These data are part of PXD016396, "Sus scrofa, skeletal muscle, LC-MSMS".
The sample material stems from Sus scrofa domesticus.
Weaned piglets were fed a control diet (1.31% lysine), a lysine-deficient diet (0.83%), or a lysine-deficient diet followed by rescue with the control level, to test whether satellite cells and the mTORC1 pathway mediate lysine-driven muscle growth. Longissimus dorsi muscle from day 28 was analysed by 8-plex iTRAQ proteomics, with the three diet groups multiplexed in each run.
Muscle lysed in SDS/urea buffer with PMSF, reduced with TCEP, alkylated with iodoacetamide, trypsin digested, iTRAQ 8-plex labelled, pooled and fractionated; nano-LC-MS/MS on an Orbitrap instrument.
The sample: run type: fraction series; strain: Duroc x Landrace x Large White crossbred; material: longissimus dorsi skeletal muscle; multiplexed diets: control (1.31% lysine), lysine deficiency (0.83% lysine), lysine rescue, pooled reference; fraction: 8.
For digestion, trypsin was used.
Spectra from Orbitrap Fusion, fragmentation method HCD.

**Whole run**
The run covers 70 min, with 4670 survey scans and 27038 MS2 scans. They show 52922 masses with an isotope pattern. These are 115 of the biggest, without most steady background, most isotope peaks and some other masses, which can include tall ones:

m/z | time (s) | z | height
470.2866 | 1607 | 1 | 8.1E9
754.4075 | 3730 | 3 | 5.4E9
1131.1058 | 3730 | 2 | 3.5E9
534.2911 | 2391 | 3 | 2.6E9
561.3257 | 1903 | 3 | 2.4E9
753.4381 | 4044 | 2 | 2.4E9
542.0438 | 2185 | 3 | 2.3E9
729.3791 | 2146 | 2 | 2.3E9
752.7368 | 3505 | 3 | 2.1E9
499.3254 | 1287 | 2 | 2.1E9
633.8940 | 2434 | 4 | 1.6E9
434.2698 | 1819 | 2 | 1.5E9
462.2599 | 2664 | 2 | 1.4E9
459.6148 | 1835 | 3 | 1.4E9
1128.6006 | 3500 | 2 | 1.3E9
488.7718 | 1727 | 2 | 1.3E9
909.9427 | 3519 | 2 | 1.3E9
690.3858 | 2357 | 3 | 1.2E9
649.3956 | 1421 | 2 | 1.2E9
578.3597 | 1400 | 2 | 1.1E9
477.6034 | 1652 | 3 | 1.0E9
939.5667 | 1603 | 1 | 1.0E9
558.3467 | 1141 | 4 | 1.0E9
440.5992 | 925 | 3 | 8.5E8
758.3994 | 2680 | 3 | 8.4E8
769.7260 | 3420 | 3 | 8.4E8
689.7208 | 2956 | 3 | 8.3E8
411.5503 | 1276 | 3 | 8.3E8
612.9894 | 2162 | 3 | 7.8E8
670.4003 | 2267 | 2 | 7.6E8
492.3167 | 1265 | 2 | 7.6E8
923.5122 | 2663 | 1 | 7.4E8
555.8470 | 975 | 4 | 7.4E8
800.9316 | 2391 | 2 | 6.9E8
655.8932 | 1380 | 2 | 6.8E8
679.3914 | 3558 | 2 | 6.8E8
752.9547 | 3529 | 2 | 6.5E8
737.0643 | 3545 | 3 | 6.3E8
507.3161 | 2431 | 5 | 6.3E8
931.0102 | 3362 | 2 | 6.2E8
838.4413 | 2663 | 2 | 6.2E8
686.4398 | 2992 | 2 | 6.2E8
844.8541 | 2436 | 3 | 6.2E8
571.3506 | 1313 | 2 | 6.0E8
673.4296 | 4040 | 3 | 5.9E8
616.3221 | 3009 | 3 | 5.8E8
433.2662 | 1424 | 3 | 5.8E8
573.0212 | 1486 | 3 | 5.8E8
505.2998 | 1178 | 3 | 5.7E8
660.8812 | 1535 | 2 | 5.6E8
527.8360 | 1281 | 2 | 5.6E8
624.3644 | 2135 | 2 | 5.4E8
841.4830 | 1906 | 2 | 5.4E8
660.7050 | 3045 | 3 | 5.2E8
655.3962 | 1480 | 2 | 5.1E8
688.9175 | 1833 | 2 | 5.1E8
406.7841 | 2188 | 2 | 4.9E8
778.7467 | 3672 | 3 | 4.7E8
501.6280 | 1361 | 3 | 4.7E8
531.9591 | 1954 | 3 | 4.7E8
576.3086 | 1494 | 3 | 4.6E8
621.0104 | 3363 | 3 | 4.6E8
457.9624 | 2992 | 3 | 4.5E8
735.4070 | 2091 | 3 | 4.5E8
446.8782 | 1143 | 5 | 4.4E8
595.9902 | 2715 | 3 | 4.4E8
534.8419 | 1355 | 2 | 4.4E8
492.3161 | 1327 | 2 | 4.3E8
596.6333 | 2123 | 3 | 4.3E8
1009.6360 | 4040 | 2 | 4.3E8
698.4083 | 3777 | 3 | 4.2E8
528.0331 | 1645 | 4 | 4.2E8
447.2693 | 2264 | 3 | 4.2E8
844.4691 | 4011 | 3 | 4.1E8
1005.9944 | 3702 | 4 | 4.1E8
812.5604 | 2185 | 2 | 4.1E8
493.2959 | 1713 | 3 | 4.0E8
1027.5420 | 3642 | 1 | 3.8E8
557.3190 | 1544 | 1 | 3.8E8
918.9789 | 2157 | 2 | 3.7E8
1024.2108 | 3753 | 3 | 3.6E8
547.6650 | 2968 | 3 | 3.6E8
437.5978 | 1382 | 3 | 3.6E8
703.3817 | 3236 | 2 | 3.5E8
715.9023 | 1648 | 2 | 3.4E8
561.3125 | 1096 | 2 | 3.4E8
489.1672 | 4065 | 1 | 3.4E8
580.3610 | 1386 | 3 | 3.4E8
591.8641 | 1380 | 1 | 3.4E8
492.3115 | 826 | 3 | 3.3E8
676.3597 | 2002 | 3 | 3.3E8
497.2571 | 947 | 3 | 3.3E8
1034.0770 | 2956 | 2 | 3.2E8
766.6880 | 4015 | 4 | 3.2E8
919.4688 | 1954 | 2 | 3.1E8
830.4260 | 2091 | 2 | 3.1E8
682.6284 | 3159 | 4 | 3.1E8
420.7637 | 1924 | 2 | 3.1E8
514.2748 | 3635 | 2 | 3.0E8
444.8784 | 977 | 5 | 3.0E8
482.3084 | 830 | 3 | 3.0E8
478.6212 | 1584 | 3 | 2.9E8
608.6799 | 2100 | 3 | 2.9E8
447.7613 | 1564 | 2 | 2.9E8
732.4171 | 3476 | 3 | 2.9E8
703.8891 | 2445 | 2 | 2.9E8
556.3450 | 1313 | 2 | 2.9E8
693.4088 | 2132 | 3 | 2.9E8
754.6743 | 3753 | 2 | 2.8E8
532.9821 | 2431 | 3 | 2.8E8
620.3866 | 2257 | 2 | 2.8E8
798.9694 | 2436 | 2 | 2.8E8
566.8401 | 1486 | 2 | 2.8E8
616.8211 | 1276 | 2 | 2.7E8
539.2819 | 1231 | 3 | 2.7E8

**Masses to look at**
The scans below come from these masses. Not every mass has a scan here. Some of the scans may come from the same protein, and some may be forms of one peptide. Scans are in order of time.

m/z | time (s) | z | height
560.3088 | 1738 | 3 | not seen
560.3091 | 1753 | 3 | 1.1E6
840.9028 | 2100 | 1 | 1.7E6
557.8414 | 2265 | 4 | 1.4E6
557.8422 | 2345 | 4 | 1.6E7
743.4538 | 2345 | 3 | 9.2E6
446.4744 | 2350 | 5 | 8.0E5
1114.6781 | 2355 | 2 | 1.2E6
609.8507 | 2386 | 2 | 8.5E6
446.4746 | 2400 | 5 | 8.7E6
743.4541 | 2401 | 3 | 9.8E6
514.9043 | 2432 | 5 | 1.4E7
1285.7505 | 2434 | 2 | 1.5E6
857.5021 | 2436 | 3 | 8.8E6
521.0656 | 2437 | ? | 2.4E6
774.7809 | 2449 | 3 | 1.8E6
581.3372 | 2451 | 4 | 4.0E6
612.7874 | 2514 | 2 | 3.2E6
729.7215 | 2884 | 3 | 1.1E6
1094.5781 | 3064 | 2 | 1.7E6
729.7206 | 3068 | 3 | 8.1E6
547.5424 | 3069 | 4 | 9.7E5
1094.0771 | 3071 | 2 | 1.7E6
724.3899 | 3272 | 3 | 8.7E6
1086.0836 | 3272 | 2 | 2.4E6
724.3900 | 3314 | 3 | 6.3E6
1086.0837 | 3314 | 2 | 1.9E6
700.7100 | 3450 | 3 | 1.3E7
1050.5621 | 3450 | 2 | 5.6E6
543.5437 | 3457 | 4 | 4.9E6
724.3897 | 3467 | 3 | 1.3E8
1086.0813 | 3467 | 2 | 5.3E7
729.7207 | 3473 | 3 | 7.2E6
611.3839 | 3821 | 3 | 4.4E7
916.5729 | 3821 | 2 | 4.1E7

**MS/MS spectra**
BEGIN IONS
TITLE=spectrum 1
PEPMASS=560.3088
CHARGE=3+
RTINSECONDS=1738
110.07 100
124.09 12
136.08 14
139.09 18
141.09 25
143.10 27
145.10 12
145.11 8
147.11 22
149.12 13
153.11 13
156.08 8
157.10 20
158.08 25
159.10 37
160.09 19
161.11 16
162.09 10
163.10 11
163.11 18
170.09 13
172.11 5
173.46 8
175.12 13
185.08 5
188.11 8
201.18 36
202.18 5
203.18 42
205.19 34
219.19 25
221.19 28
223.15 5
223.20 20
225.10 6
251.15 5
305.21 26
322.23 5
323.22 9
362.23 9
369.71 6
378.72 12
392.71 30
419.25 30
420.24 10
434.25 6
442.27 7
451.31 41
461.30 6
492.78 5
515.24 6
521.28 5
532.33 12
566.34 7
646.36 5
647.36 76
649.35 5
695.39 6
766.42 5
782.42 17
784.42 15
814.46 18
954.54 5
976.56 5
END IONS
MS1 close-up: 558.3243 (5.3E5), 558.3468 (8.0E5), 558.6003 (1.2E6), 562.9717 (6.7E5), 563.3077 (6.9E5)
Peptide: [+304.2054]-NIDHLSEDK[+304.2054]
ID confidence: confident, 99%
From: Troponin T, fast skeletal muscle (TNNT3, Q75NG9)
Identified fragments: H immonium 110.07, b3 647.36, y1 451.31, b4++ 392.71, b1 419.25, whole tag 305.21, y4 782.42, b4 784.42, b2 532.33, y2 566.34, y3 695.39, b6++ 492.78, b4-H2O 766.42

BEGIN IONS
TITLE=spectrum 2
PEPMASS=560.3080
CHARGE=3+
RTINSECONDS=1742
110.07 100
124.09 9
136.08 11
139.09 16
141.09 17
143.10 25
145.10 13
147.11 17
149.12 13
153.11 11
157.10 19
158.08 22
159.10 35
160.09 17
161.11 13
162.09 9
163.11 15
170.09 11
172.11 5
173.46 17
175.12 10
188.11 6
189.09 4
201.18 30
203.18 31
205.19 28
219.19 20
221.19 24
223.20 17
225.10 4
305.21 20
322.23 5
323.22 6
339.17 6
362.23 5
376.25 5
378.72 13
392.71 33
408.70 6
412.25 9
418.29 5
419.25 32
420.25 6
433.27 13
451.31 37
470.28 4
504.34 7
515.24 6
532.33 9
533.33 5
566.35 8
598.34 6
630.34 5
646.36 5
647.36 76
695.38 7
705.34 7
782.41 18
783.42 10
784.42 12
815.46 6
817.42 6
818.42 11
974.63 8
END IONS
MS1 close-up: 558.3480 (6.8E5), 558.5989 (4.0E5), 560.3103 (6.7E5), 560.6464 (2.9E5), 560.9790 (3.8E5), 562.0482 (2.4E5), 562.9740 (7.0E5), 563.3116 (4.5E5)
Same precursor as scan 1 and at about the same time. The peaks in common include that scan's b2, b3, b4, b4++, y1, y2, y3 and y4.
Peptide: [+304.2054]-NIDHLSEDK[+304.2054]
ID confidence: confident, 99%
From: Troponin T, fast skeletal muscle (TNNT3, Q75NG9)
Identified fragments: H immonium 110.07, b3 647.36, y1 451.31, b4++ 392.71, b1 419.25, whole tag 305.21, y4 782.41, b4 784.42, b2 532.33, y2 566.35, a2 504.34, y3 695.38, b3-NH3 630.34

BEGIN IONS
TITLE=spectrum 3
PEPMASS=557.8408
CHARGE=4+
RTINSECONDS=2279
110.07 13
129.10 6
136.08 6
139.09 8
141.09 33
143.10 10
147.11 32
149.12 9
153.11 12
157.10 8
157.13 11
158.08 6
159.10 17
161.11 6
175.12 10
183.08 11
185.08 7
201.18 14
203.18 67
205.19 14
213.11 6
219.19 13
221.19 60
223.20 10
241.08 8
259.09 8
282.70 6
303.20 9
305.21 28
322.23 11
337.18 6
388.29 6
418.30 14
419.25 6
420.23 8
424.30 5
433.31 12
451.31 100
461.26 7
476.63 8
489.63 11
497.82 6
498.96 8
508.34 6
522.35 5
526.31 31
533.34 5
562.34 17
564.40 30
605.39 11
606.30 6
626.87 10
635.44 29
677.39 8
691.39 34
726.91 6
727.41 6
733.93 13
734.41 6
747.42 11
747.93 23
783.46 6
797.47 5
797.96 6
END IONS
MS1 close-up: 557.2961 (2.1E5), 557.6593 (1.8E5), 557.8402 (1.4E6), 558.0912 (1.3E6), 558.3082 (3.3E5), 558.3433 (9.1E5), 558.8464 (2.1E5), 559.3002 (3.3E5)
Peptide: [+304.2054]-KK[+304.2054]EEEELVALK[+304.2054]
ID confidence: leaning, 75%
Other contenders: K[+304.2054]K[+304.2054]EEEELVALK[+304.2054], doubtful, 20%
From: Troponin T, fast skeletal muscle (TNNT3, Q75NG9) (or a close relative)
Identified fragments, taking the likeliest candidate: y1 451.31, b6++ 691.39, y2 564.40, y3 635.44, b7++ 747.93, b4++ 562.34, b1 433.31, b5++ 626.87, b7+++ 498.96, b6+++ 461.26, b3++ 497.82, y2++ 282.70, b8++ 797.47, y5++ 424.30

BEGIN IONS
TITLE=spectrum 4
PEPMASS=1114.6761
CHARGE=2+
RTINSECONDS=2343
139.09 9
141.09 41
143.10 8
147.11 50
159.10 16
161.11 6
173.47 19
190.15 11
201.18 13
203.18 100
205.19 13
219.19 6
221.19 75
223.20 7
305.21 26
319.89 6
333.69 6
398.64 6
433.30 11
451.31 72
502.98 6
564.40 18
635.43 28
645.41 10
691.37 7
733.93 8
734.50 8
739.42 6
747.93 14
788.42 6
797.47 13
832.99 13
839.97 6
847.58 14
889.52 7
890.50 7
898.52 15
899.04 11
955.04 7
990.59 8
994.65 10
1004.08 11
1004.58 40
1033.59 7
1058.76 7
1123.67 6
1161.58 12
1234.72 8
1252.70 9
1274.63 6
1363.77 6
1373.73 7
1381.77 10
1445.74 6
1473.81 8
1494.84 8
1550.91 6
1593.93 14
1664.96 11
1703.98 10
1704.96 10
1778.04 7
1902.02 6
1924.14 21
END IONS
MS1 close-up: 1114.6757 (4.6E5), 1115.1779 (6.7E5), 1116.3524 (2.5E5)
Peptide: [+304.2054]-KK[+304.2054]EEEELVALK[+304.2054]
ID confidence: fairly confident, 90%
Other contenders: K[+304.2054]K[+304.2054]EEEELVALK[+304.2054], doubtful, 5%
From: Troponin T, fast skeletal muscle (TNNT3, Q75NG9) (or a close relative)
Identified fragments, taking the likeliest candidate: y1 451.31, y3 635.43, y2 564.40, y10++ 898.52, b8 1593.93, y5 847.58, b7++ 747.93, b8++ 797.47, b9++ 832.99, b1 433.30, b9 1664.96, b3 994.65, b6 1381.77, y4 734.50, y8 1234.72, b7 1494.84, b10 1778.04, b10++ 889.52, b7-NH3++ 739.42, b4 1123.67, y9 1363.77

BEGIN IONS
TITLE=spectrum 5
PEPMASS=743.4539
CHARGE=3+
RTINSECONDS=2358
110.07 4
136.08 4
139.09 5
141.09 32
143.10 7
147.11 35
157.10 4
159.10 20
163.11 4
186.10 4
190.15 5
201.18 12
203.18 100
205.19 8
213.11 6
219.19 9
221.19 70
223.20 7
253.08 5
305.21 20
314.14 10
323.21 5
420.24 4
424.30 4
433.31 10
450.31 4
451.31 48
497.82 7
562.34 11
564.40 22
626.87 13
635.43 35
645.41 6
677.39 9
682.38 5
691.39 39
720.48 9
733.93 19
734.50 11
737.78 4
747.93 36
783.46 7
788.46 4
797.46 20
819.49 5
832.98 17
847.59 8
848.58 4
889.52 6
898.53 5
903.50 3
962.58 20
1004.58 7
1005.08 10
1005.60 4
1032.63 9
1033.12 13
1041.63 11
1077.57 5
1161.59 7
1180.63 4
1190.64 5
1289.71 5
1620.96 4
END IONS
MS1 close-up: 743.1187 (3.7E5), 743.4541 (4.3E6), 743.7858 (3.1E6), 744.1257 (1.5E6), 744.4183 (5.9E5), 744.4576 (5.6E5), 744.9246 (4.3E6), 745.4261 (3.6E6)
The same neutral mass as scan 4, in a different charge state and at about the same time. The peaks in common include that scan's b9++, b10++, y1, y2, y3, y4, y5 and y10++.
Peptide: [+304.2054]-KK[+304.2054]EEEELVALK[+304.2054]
ID confidence: fairly confident, 90%
Other contenders: K[+304.2054]K[+304.2054]EEEELVALK[+304.2054], doubtful, 5%
From: Troponin T, fast skeletal muscle (TNNT3, Q75NG9) (or a close relative)
Identified fragments, taking the likeliest candidate: y1 451.31, b6++ 691.39, b7++ 747.93, y3 635.43, y2 564.40, b8++ 797.46, b9++ 832.98, b5++ 626.87, b4++ 562.34, y4 734.50, b1 433.31, y5 847.59, b3++ 497.82, b10++ 889.52, y10++ 898.53, y9++ 682.38, y5++ 424.30, b8-H2O++ 788.46, prec-NH3+++ 737.78, b2-NH3 848.58

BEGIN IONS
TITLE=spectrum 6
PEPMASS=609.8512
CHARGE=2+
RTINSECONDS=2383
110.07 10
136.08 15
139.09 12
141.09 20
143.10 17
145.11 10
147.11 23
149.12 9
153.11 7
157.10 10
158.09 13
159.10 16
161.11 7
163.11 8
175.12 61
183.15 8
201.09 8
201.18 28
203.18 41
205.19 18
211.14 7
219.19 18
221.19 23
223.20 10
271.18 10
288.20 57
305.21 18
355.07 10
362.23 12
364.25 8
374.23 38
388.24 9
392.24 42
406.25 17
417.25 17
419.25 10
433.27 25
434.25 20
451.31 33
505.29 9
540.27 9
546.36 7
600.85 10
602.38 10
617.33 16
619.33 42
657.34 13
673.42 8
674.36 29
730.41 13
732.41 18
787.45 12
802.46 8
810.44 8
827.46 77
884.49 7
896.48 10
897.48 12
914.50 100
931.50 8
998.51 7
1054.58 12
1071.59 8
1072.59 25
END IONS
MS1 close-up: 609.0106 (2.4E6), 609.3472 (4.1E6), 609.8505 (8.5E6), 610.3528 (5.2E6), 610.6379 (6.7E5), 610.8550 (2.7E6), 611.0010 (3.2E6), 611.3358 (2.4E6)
Peptide: [+304.2054]-SPLAEELR
ID confidence: confident, 99%
From: Apolipoprotein A-I (APOA1, P18648)
Identified fragments: y7 827.46, y1 175.12, y2 288.20, b1 392.24, y3 417.25, y5 617.33, y6 730.41, y1-NH3 158.09, prec-H2O++ 600.85, y2-NH3 271.18, b3 602.38, PLAEE internal 540.27, b6 931.50, b5 802.46, b4 673.42, y7-NH3 810.44

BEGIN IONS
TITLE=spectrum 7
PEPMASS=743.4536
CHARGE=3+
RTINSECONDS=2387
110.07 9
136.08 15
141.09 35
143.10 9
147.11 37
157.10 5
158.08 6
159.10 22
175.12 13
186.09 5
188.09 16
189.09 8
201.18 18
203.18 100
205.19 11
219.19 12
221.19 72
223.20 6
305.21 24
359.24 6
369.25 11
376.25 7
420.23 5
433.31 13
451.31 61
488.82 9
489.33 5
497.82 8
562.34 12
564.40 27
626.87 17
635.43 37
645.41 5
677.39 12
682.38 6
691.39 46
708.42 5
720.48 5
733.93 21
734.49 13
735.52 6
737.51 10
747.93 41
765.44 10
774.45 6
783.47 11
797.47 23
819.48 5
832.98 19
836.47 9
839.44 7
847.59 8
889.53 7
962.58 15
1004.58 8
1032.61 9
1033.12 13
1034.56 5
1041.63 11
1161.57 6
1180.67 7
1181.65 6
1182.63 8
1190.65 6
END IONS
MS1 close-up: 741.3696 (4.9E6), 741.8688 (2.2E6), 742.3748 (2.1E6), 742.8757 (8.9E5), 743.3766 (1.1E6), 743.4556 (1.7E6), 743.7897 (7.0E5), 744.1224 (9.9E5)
The same precursor as scan 5 and at about the same time. Recurring here: that scan's b9++, b10++, y1, y2, y3, y4, y5 and y9++.
Peptide: [+304.2054]-KK[+304.2054]EEEELVALK[+304.2054]
ID confidence: leaning, 80%
Other contenders: K[+304.2054]K[+304.2054]EEEELVALK[+304.2054], doubtful, 15%
From: Troponin T, fast skeletal muscle (TNNT3, Q75NG9) (or a close relative)
Identified fragments, taking the likeliest candidate: y1 451.31, b6++ 691.39, b7++ 747.93, y3 635.43, y2 564.40, b8++ 797.47, b9++ 832.98, b5++ 626.87, b1 433.31, y4 734.49, b4++ 562.34, y6++ 488.82, y5 847.59, b3++ 497.82, b10++ 889.53, y4-NH3++ 359.24, y9++ 682.38

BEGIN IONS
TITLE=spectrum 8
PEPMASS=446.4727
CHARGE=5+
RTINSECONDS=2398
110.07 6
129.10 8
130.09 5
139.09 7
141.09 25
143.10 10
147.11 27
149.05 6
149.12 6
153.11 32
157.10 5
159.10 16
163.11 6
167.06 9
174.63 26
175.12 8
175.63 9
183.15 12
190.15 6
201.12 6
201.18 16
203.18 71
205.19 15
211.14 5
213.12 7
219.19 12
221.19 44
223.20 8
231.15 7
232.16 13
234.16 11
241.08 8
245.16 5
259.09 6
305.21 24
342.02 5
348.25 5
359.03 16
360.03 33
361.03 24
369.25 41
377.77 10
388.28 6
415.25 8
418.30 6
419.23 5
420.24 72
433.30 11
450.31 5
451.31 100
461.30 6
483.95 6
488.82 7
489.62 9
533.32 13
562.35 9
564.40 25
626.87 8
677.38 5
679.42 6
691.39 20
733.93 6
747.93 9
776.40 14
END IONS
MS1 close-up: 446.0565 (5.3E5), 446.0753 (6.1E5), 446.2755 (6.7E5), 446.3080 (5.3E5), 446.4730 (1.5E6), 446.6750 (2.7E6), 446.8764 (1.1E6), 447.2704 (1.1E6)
Peptide: [+304.2054]-KK[+304.2054]EEEELVALK[+304.2054]
ID confidence: tentative, 45%
Other contenders: K[+304.2054]K[+304.2054]EEEELVALK[+304.2054], doubtful, 30%
From: Troponin T, fast skeletal muscle (TNNT3, Q75NG9) (or a close relative), if the peptide is right
Identified fragments, taking the likeliest candidate: y1 451.31, y2 564.40, b6++ 691.39, b1 433.30, b7++ 747.93, b4++ 562.35, b5++ 626.87, y6++ 488.82

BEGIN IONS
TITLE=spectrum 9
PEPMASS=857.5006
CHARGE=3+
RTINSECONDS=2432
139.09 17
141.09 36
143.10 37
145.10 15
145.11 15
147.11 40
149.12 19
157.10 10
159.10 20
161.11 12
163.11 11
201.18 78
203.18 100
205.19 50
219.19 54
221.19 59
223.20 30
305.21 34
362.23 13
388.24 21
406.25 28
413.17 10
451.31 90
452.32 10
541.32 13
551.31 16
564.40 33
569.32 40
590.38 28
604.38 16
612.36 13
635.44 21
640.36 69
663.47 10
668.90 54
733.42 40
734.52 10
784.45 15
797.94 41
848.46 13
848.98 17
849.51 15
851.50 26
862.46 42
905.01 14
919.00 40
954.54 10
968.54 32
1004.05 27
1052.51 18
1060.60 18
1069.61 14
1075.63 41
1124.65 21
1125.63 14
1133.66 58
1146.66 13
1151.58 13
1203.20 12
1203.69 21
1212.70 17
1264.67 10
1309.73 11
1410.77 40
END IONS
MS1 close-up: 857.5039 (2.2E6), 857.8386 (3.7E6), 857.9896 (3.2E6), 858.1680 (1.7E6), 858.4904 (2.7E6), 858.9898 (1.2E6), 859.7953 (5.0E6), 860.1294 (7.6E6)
Against scan 5, this peptide measures about 342.14 Da heavier. Shared peaks include that scan's y1, y2 and y3. Moved by the same mass, divided by the ion's charge: scan 5's b3++ to 668.90, b4++ to 733.42, b5++ to 797.94, b6++ to 862.46, b7++ to 919.00.
Peptide: [+304.2054]-K[+304.2054]K[+304.2054]EEEELVALK[+304.2054] with a calcium ion in place of two protons (+37.947 Da) (unlocalised)
ID confidence: fairly confident, 90%
From: Troponin T, fast skeletal muscle (TNNT3, Q75NG9) (or a close relative)
Identified fragments: y1 451.31, b3++ 668.90, b6++ 862.46, b5++ 797.94, b7++ 919.00, b4++ 733.42, y2 564.40, b8++ 968.54, b9++ 1004.05, prec-H2O+++ 851.50, y3 635.44, b10++ 1060.60

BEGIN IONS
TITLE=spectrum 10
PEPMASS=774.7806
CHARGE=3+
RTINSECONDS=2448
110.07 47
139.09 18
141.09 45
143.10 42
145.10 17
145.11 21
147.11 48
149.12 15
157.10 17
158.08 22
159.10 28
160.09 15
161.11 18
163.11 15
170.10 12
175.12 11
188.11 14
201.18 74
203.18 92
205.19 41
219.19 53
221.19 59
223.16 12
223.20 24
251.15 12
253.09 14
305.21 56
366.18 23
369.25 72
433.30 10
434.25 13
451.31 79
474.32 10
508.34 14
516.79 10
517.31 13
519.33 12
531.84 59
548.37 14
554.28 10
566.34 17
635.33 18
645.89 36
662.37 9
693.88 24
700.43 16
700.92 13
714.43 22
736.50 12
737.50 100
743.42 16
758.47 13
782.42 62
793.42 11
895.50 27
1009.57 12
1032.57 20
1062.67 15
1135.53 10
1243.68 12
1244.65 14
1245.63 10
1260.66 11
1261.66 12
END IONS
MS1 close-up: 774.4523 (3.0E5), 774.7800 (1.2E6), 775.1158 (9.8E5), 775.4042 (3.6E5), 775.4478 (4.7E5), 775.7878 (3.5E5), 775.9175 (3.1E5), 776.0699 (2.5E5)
Compared with scan 1, the neutral mass is about 643.42 Da heavier. Shared peaks include that scan's y1, y2 and y4. Moved by the same mass, divided by the ion's charge: scan 1's b1 to 1062.67 (b4 here), b4++ to 714.43 (b7++ here).
Peptide: [+304.2054]-K[+304.2054]PLN[+0.9840]IDHLSEDK[+304.2054]
ID confidence: confident, 99%
From: Troponin T, fast skeletal muscle (TNNT3, Q75NG9)
Identified fragments: b1 737.50, y1 451.31, b1++ 369.25, y4 782.42, b4++ 531.84, H immonium 110.07, b6++ 645.89, y5 895.50, IDH internal 366.18, b7++ 714.43, y6 1032.57, y2 566.34, b4 1062.67, y8 isotope 1261.66, y8 1260.66, y11++ 793.42, b3++ 474.32, y1-H2O 433.30, y6++ 516.79

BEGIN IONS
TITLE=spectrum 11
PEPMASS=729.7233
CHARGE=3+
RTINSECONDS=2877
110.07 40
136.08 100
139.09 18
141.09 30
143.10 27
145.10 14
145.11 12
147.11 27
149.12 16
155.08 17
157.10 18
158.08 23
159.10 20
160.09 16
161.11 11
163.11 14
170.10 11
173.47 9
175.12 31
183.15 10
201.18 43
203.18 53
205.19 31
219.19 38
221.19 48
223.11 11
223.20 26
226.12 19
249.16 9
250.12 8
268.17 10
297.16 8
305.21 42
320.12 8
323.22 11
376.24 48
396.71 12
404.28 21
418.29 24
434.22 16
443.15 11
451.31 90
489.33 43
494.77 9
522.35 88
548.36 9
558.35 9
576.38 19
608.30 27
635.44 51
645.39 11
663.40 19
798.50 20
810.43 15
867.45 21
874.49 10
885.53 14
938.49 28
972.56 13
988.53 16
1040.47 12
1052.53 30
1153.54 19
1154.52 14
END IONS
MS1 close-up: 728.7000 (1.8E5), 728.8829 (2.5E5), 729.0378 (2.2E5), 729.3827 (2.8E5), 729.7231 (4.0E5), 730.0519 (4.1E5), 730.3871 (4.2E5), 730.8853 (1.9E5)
Peptide: [+304.2054]-ALSSM[+15.9949]GANYSSYLAK[+304.2054]
ID confidence: confident, 99%
From: Troponin T, fast skeletal muscle (TNNT3, Q75NG9)
Identified fragments: Y immonium 136.08, y1 451.31, y2 522.35, y3 635.44, b1 376.24, b2 489.33, b8 1052.53, b7 938.49, b6 867.45, y4 798.50, b4 663.40, b8-CH4SO 988.53, b5 810.43, y5 885.53, y6 972.56, b4-H2O 645.39, b7-CH4SO 874.49, b3-H2O 558.35, a3 548.36

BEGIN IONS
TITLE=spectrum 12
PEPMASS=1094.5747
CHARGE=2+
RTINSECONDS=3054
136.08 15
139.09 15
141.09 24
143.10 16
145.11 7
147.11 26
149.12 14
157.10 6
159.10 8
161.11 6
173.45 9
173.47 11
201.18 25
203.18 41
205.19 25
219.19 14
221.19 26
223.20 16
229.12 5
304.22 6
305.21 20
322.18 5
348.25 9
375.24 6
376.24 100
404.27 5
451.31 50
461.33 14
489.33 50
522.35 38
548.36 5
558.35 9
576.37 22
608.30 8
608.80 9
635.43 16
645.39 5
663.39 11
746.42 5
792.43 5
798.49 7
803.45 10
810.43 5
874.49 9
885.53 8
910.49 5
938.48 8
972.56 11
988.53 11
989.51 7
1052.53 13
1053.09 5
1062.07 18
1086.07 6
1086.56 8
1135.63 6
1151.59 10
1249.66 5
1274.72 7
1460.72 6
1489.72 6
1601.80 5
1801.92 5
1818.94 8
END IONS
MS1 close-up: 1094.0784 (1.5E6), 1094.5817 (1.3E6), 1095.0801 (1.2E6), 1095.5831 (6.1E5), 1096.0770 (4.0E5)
Peptide: [+304.2054]-ALSSM[+15.9949]GANYSSYLAK[+304.2054] selected as M+1
ID confidence: confident, 99%
From: Troponin T, fast skeletal muscle (TNNT3, Q75NG9)
Identified fragments: b1 376.24, y1 451.31, b2 489.33, y2 522.35, b3 576.37, prec-CH4SO++ 1062.07, y3 635.43, Y immonium 136.08, a2 461.33, b8 1052.53, y6 972.56, b4 663.39, b8-CH4SO 988.53, b6-CH4SO 803.45, b9-CH4SO 1151.59, b7-CH4SO 874.49, a1 348.25, b3-H2O 558.35, y5 885.53, b7 938.48, y4 798.49, y7 1135.63, y8 1249.66, a3 548.36, b13-CH4SO 1601.80, b5-H2O 792.43, b4-H2O 645.39, b5 810.43, a7 910.49

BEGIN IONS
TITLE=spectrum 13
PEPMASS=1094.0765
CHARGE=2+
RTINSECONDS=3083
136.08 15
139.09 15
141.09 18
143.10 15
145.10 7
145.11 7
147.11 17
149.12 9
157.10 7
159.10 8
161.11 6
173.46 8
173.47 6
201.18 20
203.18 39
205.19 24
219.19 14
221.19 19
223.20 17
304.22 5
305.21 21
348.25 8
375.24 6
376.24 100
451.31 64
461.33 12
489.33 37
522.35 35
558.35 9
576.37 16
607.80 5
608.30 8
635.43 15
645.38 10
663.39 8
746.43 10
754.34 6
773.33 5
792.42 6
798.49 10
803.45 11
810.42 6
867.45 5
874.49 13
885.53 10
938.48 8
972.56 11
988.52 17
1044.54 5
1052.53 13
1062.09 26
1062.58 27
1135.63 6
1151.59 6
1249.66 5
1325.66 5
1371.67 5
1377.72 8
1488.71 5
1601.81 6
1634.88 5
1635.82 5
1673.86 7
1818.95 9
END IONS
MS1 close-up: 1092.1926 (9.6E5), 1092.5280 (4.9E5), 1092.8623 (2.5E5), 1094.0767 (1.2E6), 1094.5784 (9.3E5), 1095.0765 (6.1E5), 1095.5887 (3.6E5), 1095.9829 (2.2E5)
The same neutral mass as scan 11, at another charge, but 3 min later. Recurring here: that scan's b7, b8, y1, y2, y3, y4, y5 and y6.
Peptide: [+304.2054]-ALSSM[+15.9949]GANYSSYLAK[+304.2054]
ID confidence: confident, 99%
From: Troponin T, fast skeletal muscle (TNNT3, Q75NG9)
Identified fragments: b1 376.24, y1 451.31, b2 489.33, y2 522.35, b8-CH4SO 988.52, y3 635.43, Y immonium 136.08, b7-CH4SO 874.49, b8 1052.53, a2 461.33, b6-CH4SO 803.45, y6 972.56, y5 885.53, b4-H2O 645.38, y4 798.49, b3-H2O 558.35, a1 348.25, b7 938.48, y10 1377.72, b4 663.39, b9-CH4SO 1151.59, y7 1135.63, b5 810.42, b11-CH4SO 1325.66, y8 1249.66, b6 867.45, b12-CH4SO 1488.71

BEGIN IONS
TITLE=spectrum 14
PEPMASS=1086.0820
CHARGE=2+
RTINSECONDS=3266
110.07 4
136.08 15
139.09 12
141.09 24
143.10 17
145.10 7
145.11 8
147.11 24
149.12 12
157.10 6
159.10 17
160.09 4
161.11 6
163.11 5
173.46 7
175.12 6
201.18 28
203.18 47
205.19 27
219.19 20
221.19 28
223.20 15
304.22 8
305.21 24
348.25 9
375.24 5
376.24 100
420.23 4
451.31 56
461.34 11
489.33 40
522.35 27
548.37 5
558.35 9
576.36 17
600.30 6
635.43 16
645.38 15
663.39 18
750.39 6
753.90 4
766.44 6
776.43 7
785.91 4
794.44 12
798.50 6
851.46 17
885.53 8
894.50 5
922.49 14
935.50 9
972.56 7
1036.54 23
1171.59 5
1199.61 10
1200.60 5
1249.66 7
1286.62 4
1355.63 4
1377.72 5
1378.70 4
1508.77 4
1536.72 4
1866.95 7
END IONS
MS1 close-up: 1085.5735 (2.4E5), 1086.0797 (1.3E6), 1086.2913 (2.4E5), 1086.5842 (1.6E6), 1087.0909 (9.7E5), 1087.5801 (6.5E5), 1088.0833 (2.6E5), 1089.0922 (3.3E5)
Compared with scan 13, the neutral mass is about 15.99 Da lighter. The peaks in common include scan 13's y1, y2, y3, y4, y5, y6, y8 and y10. Shifted by that mass: scan 13's b5 to 794.44, b6 to 851.46, b7 to 922.49, b8 to 1036.54.
Peptide: [+304.2054]-ALSSMGANYSSYLAK[+304.2054]
ID confidence: confident, 99%
From: Troponin T, fast skeletal muscle (TNNT3, Q75NG9)
Identified fragments: b1 376.24, y1 451.31, b2 489.33, y2 522.35, b8 1036.54, b4 663.39, b3 576.36, b6 851.46, y3 635.43, Y immonium 136.08, b4-H2O 645.38, b7 922.49, b5 794.44, a2 461.34, b9 1199.61, b3-H2O 558.35, a1 348.25, y5 885.53, b5-H2O 776.43, y6 972.56, y8 1249.66, y4 798.50, a5 766.44, a7 894.50, a9 1171.59, a3 548.37, y10 1377.72, y11 1508.77, b10 1286.62, b11-H2O 1355.63, b12 1536.72

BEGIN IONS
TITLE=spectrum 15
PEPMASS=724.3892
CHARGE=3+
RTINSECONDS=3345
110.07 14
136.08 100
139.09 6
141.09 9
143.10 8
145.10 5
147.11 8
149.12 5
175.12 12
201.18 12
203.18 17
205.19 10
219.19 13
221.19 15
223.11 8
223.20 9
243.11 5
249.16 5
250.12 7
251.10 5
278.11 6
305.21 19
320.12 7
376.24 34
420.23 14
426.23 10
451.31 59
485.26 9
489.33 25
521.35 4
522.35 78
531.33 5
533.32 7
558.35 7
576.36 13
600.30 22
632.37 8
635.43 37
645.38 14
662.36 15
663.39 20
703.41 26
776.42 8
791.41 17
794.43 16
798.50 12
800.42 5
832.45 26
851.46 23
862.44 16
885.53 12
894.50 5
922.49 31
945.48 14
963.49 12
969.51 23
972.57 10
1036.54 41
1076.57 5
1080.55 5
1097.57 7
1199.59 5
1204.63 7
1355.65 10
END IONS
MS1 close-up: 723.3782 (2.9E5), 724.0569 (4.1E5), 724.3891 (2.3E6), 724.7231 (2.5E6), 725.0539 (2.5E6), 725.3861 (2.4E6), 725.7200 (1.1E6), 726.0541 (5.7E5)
Same neutral mass as scan 14, in a different charge state. Shared peaks include scan 14's b8, b9, y1, y2, y3, y4, y5 and y6.
Peptide: [+304.2054]-ALSSMGANYSSYLAK[+304.2054]
ID confidence: confident, 99%
From: Troponin T, fast skeletal muscle (TNNT3, Q75NG9)
Identified fragments: Y immonium 136.08, y2 522.35, y1 451.31, b8 1036.54, y3 635.43, b1 376.24, b7 922.49, b2 489.33, b6 851.46, b4 663.39, b5 794.43, b4-H2O 645.38, b3 576.36, y4 798.50, y5 885.53, y6 972.57, b11-H2O 1355.65, b5-H2O 776.42, YS-CO internal 223.11, b3-H2O 558.35, GAN internal 243.11, a7 894.50, YS internal 251.10, b9 1199.59

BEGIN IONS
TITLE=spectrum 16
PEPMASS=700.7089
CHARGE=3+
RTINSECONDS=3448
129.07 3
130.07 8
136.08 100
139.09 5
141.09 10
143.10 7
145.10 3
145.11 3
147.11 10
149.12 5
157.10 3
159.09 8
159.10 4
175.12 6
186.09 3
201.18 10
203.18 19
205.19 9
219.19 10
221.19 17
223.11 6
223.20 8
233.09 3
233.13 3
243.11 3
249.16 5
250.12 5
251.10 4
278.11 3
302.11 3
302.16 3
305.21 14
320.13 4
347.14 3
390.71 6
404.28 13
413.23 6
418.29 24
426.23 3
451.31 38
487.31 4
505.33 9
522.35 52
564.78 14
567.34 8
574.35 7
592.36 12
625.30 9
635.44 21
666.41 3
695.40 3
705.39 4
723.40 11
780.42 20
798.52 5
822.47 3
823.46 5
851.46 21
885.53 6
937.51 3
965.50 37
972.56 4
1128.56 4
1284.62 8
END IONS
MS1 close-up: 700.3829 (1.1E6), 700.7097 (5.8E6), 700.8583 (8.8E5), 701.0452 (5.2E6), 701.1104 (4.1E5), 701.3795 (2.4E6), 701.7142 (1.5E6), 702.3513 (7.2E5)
Compared with scan 15, this peptide measures about 71.04 Da lighter. Shared peaks include scan 15's y1, y2, y3, y5 and y6. Shifted by that mass: that scan's b2 to 418.29 (b1 here), b3 to 505.33 (b2 here), b4 to 592.36 (b3 here), b5 to 723.40 (b4 here), b6 to 780.42 (b5 here).
Peptide: [+304.2054]-LSSMGANYSSYLAK[+304.2054]
ID confidence: confident, 99%
From: Troponin T, fast skeletal muscle (TNNT3, Q75NG9)
Identified fragments: Y immonium 136.08, y2 522.35, y1 451.31, b7 965.50, b1 418.29, b6 851.46, y3 635.44, b5 780.42, b3 592.36, b4 723.40, b2 505.33, b10-H2O 1284.62, b3-H2O 574.35, YS-CO internal 223.11, y5 885.53, NY-CO internal 250.12, a6 823.46, b4-H2O 705.39, y6 972.56, YS internal 251.10, b8 1128.56, b2-H2O 487.31, YS-H2O internal 233.09, GAN internal 243.11, GA internal 129.07, NY internal 278.11, a4 695.40, SMGA internal 347.14, AN internal 186.09

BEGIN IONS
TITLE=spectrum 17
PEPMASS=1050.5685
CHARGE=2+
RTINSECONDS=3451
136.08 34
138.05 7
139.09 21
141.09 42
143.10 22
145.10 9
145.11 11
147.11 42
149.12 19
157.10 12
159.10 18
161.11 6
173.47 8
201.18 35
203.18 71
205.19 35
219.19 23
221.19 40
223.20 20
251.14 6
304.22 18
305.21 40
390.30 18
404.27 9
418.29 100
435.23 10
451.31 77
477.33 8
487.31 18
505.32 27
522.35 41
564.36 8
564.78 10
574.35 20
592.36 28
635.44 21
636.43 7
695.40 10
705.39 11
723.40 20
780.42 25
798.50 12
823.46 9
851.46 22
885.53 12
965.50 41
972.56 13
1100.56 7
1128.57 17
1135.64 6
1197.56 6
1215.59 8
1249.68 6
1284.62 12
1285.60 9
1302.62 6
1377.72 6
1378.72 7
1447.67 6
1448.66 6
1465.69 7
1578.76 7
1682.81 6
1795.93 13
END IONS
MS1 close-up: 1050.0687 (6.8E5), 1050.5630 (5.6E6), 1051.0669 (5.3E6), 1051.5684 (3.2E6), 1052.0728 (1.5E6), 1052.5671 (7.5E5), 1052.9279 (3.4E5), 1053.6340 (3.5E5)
Same neutral mass as scan 16, at another charge and at about the same time. Recurring here: scan 16's b6, b7, b8, y1, y2, y3, y5 and y6.
Peptide: [+304.2054]-LSSMGANYSSYLAK[+304.2054]
ID confidence: confident, 99%
From: Troponin T, fast skeletal muscle (TNNT3, Q75NG9)
Identified fragments: b1 418.29, y1 451.31, y2 522.35, b7 965.50, Y immonium 136.08, b3 592.36, b2 505.32, b5 780.42, b6 851.46, y3 635.44, b3-H2O 574.35, b4 723.40, b2-H2O 487.31, a1 390.30, b8 1128.57, y6 972.56, b10-H2O 1284.62, y5 885.53, y4 798.50, b4-H2O 705.39, a4 695.40, a6 823.46, b10-NH3 1285.60, a3 564.36, b9 1215.59, a2 477.33, b12 1578.76, a8 1100.56, b11 1465.69, y10 isotope 1378.72, b9-H2O 1197.56, y8 1249.68, y7 1135.64, y13 1682.81, b11-NH3 1448.66, y10 1377.72, b10 1302.62, b11-H2O 1447.67

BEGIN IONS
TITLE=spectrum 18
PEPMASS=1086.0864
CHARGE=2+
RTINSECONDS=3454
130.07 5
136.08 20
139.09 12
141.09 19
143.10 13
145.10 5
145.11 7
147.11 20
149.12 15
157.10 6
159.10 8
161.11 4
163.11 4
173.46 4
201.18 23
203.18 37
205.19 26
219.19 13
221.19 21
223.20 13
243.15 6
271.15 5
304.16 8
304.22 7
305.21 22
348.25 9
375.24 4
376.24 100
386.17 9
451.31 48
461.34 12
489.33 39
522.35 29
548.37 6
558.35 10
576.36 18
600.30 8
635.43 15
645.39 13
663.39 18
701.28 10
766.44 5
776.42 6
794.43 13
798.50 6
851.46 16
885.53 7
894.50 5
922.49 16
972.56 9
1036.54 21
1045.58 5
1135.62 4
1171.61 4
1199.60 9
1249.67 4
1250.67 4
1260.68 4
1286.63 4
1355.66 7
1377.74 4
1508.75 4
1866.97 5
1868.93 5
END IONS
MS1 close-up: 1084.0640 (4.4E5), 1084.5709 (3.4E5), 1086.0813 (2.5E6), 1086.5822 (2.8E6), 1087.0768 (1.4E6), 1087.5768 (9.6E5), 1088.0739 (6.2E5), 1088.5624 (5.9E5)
The same precursor as scan 14, but 3 min later. The peaks in common include scan 14's y2, y3, y4, y5, y6, y8, y10 and y11.
Peptide: [+304.2054]-ALSSMGANYSSYLAK[+304.2054]
ID confidence: confident, 99%
From: Troponin T, fast skeletal muscle (TNNT3, Q75NG9)
Identified fragments: b1 376.24, y1 451.31, b2 489.33, y2 522.35, b8 1036.54, Y immonium 136.08, b4 663.39, b3 576.36, b6 851.46, b7 922.49, y3 635.43, b5 794.43, b4-H2O 645.39, a2 461.34, b3-H2O 558.35, a1 348.25, y6 972.56, b9 1199.60, y5 885.53, b11-H2O 1355.66, y4 798.50, b5-H2O 776.42, a3 548.37, a7 894.50, a5 766.44, y7 1135.62, b10 1286.63, y8 isotope 1250.67, y11 1508.75, y10 1377.74, y8 1249.67

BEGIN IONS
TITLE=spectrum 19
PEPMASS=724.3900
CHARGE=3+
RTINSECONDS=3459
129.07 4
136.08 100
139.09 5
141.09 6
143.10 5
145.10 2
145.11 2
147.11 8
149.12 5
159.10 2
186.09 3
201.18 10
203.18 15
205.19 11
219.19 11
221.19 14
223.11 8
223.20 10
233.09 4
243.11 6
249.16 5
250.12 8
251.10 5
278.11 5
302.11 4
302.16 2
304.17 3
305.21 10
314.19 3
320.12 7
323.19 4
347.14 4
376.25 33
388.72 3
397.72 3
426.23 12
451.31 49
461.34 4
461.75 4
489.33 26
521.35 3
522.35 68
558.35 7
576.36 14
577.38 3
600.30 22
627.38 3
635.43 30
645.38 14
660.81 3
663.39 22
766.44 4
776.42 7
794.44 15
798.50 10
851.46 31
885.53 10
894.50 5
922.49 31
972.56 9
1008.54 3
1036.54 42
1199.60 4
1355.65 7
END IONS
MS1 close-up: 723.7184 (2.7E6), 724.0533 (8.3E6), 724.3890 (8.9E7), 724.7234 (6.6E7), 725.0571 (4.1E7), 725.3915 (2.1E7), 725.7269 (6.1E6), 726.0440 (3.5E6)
Same neutral mass as scan 14, in a different charge state, but 3 min later. Shared peaks include scan 14's b8, b9, y1, y2, y3, y4, y5 and y6.
Peptide: [+304.2054]-ALSSMGANYSSYLAK[+304.2054]
ID confidence: confident, 99%
From: Troponin T, fast skeletal muscle (TNNT3, Q75NG9)
Identified fragments: Y immonium 136.08, y2 522.35, y1 451.31, b8 1036.54, b1 376.25, b6 851.46, b7 922.49, y3 635.43, b2 489.33, b4 663.39, b5 794.44, b4-H2O 645.38, b3 576.36, y5 885.53, y4 798.50, y6 972.56, YS-CO internal 223.11, NY-CO internal 250.12, b5-H2O 776.42, b3-H2O 558.35, b11-H2O 1355.65, GAN internal 243.11, NY internal 278.11, YS internal 251.10, a7 894.50, YS-H2O internal 233.09, SMGA internal 347.14, b9 1199.60, a5 766.44, GA internal 129.07, a2 461.34, AN internal 186.09, a8 1008.54

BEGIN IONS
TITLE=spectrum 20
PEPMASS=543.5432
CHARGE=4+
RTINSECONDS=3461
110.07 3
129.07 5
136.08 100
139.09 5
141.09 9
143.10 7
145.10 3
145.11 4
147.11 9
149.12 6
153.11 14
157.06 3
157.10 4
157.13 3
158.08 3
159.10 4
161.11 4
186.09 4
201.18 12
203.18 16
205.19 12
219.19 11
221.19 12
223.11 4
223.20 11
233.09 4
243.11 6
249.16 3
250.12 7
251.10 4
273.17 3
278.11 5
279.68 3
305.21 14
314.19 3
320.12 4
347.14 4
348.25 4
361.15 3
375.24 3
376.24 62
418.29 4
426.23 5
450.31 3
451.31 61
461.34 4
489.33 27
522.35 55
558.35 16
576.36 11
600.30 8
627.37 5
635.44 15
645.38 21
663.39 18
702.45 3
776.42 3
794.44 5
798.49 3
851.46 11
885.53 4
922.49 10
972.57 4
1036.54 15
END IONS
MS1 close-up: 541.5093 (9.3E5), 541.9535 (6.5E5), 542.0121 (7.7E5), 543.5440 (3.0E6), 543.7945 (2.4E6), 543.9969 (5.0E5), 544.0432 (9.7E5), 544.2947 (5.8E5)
Same neutral mass as scan 15, in a different charge state, but 2 min later. The peaks in common include scan 15's b7, b8, y1, y2, y3, y4, y5 and y6.
Peptide: [+304.2054]-ALSSMGANYSSYLAK[+304.2054]
ID confidence: confident, 99%
From: Troponin T, fast skeletal muscle (TNNT3, Q75NG9)
Identified fragments: Y immonium 136.08, b1 376.24, y1 451.31, y2 522.35, b2 489.33, b4-H2O 645.38, b4 663.39, b3-H2O 558.35, y3 635.44, b8 1036.54, b3 576.36, b6 851.46, b7 922.49, NY-CO internal 250.12, GAN internal 243.11, b5 794.44, GA internal 129.07, NY internal 278.11, a2 461.34, y6 972.57, YS-CO internal 223.11, SMGA internal 347.14, YS-H2O internal 233.09, a1 348.25, YS internal 251.10, AN internal 186.09, y5 885.53, b5-H2O 776.42, y4 798.49

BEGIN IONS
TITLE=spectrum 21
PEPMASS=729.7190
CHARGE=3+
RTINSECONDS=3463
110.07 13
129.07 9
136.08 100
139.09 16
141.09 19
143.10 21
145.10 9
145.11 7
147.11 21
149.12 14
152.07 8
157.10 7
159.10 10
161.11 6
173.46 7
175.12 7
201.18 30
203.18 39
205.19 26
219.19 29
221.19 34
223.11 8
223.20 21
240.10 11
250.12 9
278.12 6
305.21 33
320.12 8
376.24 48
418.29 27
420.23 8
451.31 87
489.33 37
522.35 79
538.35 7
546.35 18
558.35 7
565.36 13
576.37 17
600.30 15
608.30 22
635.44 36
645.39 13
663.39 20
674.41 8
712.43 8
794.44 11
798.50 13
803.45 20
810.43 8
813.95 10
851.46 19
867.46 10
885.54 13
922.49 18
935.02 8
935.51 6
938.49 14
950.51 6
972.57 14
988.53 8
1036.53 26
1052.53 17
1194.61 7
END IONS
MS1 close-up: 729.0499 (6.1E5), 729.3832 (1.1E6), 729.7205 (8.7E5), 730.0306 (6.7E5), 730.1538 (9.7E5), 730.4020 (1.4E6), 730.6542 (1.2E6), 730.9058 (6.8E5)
The same neutral mass as scan 13, in a different charge state, but 6 min later. Shared peaks include that scan's b7, b8, y1, y2, y3, y4, y5 and y6.
Peptide: [+304.2054]-ALSSM[+15.9949]GANYSSYLAK[+304.2054]
ID confidence: confident, 99%
From: Troponin T, fast skeletal muscle (TNNT3, Q75NG9)
Identified fragments: Y immonium 136.08, y1 451.31, y2 522.35, b1 376.24, b2 489.33, y3 635.44, b6-CH4SO 803.45, b4 663.39, b8 1052.53, b3 576.37, y6 972.57, b7 938.49, b4-H2O 645.39, y5 885.54, y4 798.50, b6 867.46, GA internal 129.07, b5 810.43, b8-CH4SO 988.53, b3-H2O 558.35

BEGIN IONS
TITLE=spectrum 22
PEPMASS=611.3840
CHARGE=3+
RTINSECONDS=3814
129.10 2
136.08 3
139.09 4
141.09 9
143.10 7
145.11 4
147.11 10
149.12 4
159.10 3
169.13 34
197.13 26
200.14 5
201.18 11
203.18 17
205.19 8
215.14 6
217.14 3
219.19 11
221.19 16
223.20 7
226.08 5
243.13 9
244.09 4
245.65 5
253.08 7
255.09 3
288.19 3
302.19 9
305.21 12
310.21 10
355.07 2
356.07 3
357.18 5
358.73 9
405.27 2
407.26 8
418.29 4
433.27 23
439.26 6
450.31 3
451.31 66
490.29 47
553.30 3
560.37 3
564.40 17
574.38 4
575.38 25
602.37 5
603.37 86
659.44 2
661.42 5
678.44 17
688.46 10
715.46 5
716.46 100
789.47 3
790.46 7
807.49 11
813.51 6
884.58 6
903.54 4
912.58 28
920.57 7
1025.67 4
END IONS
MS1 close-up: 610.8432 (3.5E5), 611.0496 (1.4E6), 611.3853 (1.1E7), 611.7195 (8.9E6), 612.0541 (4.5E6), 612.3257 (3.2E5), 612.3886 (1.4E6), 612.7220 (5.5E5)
Peptide: [+304.2054]-QGLLPVLENLK[+304.2054]
ID confidence: confident, 99%
From: Apolipoprotein A-I (APOA1, P18648)
Identified fragments: b4 716.46, b3 603.37, y1 451.31, b2 490.29, PV-CO internal 169.13, b6 912.58, PV internal 197.13, a3 575.38, b1 433.27, y2 564.40, y3 678.44, y4 807.49, a4 688.46, LPV internal 310.21, LE internal 243.13, y5 920.57, y4-NH3 790.46, b5 813.51, a6 884.58, LE-CO internal 215.14, LEN internal 357.18, EN-H2O internal 226.08, y3-NH3 661.42, y5-NH3 903.54, EN internal 244.09, b7 1025.67, y4-H2O 789.47, PVLEN internal 553.30

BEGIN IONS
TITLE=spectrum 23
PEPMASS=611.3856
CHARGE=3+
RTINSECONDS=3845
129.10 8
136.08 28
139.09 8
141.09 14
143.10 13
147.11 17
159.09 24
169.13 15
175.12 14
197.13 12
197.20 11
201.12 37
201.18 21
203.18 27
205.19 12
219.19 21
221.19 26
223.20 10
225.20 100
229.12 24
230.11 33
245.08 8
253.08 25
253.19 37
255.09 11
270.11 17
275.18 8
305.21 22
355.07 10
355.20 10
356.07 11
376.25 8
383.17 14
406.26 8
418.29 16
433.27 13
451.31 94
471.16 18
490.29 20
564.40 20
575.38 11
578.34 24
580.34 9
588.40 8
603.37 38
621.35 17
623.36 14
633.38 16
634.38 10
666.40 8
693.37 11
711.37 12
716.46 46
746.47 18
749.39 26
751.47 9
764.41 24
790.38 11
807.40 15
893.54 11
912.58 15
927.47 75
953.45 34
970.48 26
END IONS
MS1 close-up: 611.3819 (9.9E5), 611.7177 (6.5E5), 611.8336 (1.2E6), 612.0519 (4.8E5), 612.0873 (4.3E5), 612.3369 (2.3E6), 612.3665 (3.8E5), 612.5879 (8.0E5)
Same precursor as scan 22. Shared peaks include that scan's b1, b2, b3, b4, b6, y1 and y2.
Peptide: [+304.2054]-QGLLPVLENLK[+304.2054]
ID confidence: confident, 99%
From: Apolipoprotein A-I (APOA1, P18648)
Identified fragments: y1 451.31, b4 716.46, b3 603.37, b2 490.29, y2 564.40, b6 912.58, b1 433.27, a3 575.38

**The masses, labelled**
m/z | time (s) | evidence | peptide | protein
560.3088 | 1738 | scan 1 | [+304.2054]-NIDHLSEDK[+304.2054] | TNNT3
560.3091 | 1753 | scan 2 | [+304.2054]-NIDHLSEDK[+304.2054] | TNNT3
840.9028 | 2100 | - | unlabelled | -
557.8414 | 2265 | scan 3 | [+304.2054]-KK[+304.2054]EEEELVALK[+304.2054] (site uncertain) | TNNT3 (or a close relative)
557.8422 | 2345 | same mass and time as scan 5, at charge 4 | [+304.2054]-KK[+304.2054]EEEELVALK[+304.2054] (site uncertain) | TNNT3 (or a close relative)
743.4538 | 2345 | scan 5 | [+304.2054]-KK[+304.2054]EEEELVALK[+304.2054] (site uncertain) | TNNT3 (or a close relative)
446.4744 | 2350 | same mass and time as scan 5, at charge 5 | [+304.2054]-KK[+304.2054]EEEELVALK[+304.2054] (site uncertain) | TNNT3 (or a close relative)
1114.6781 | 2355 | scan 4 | [+304.2054]-KK[+304.2054]EEEELVALK[+304.2054] (site uncertain) | TNNT3 (or a close relative)
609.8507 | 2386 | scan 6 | [+304.2054]-SPLAEELR | APOA1
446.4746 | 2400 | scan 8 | [+304.2054]-KK[+304.2054]EEEELVALK[+304.2054] (only a guess) | TNNT3 (or a close relative), if the peptide is right
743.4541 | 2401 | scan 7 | [+304.2054]-KK[+304.2054]EEEELVALK[+304.2054] (site uncertain) | TNNT3 (or a close relative)
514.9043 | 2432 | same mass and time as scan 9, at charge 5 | [+304.2054]-K[+304.2054]K[+304.2054]EEEELVALK[+304.2054] and a calcium ion in place of two protons (+37.947 Da), position not fixed by the fragments | TNNT3 (or a close relative)
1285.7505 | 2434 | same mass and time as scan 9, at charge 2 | [+304.2054]-K[+304.2054]K[+304.2054]EEEELVALK[+304.2054], carrying a calcium ion in place of two protons (+37.947 Da) at an undetermined site | TNNT3 (or a close relative)
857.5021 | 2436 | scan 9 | [+304.2054]-K[+304.2054]K[+304.2054]EEEELVALK[+304.2054], carrying a calcium ion in place of two protons (+37.947 Da) at an undetermined site | TNNT3 (or a close relative)
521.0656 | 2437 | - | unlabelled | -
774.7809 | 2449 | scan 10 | [+304.2054]-K[+304.2054]PLN[+0.9840]IDHLSEDK[+304.2054] | TNNT3
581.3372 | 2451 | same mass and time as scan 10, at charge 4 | [+304.2054]-K[+304.2054]PLN[+0.9840]IDHLSEDK[+304.2054] | TNNT3
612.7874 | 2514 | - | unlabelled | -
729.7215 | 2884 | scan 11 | [+304.2054]-ALSSM[+15.9949]GANYSSYLAK[+304.2054] | TNNT3
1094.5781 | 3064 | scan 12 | [+304.2054]-ALSSM[+15.9949]GANYSSYLAK[+304.2054] selected as M+1 | TNNT3
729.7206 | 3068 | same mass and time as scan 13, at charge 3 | [+304.2054]-ALSSM[+15.9949]GANYSSYLAK[+304.2054] | TNNT3
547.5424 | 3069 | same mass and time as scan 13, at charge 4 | [+304.2054]-ALSSM[+15.9949]GANYSSYLAK[+304.2054] | TNNT3
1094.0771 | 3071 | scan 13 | [+304.2054]-ALSSM[+15.9949]GANYSSYLAK[+304.2054] | TNNT3
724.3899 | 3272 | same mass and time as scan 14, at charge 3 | [+304.2054]-ALSSMGANYSSYLAK[+304.2054] | TNNT3
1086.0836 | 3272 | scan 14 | [+304.2054]-ALSSMGANYSSYLAK[+304.2054] | TNNT3
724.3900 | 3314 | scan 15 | [+304.2054]-ALSSMGANYSSYLAK[+304.2054] | TNNT3
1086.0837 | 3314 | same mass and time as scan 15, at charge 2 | [+304.2054]-ALSSMGANYSSYLAK[+304.2054] | TNNT3
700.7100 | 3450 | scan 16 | [+304.2054]-LSSMGANYSSYLAK[+304.2054] | TNNT3
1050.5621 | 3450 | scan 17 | [+304.2054]-LSSMGANYSSYLAK[+304.2054] | TNNT3
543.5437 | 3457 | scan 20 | [+304.2054]-ALSSMGANYSSYLAK[+304.2054] | TNNT3
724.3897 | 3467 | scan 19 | [+304.2054]-ALSSMGANYSSYLAK[+304.2054] | TNNT3
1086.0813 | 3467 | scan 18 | [+304.2054]-ALSSMGANYSSYLAK[+304.2054] | TNNT3
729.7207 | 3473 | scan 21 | [+304.2054]-ALSSM[+15.9949]GANYSSYLAK[+304.2054] | TNNT3
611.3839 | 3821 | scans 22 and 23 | [+304.2054]-QGLLPVLENLK[+304.2054] | APOA1
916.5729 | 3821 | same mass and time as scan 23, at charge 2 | [+304.2054]-QGLLPVLENLK[+304.2054] | APOA1

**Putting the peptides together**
- Scans 1, 2, 3, 4, 5, 7, 9, 10, 11, 12, 13, 14, 15, 16, 17, 18, 19, 20 and 21: 5 peptides of Troponin T, fast skeletal muscle (TNNT3, Q75NG9). These scans cover residues 96-106, 159-173 and 197-208 of its 271 residues. 1 of the peptides could also come from a close relative. Scan 8 may belong here too.
- Scans 6, 22 and 23: 2 peptides of Apolipoprotein A-I (APOA1, P18648). These scans cover residues 165-172 and 238-248 of its 265 residues.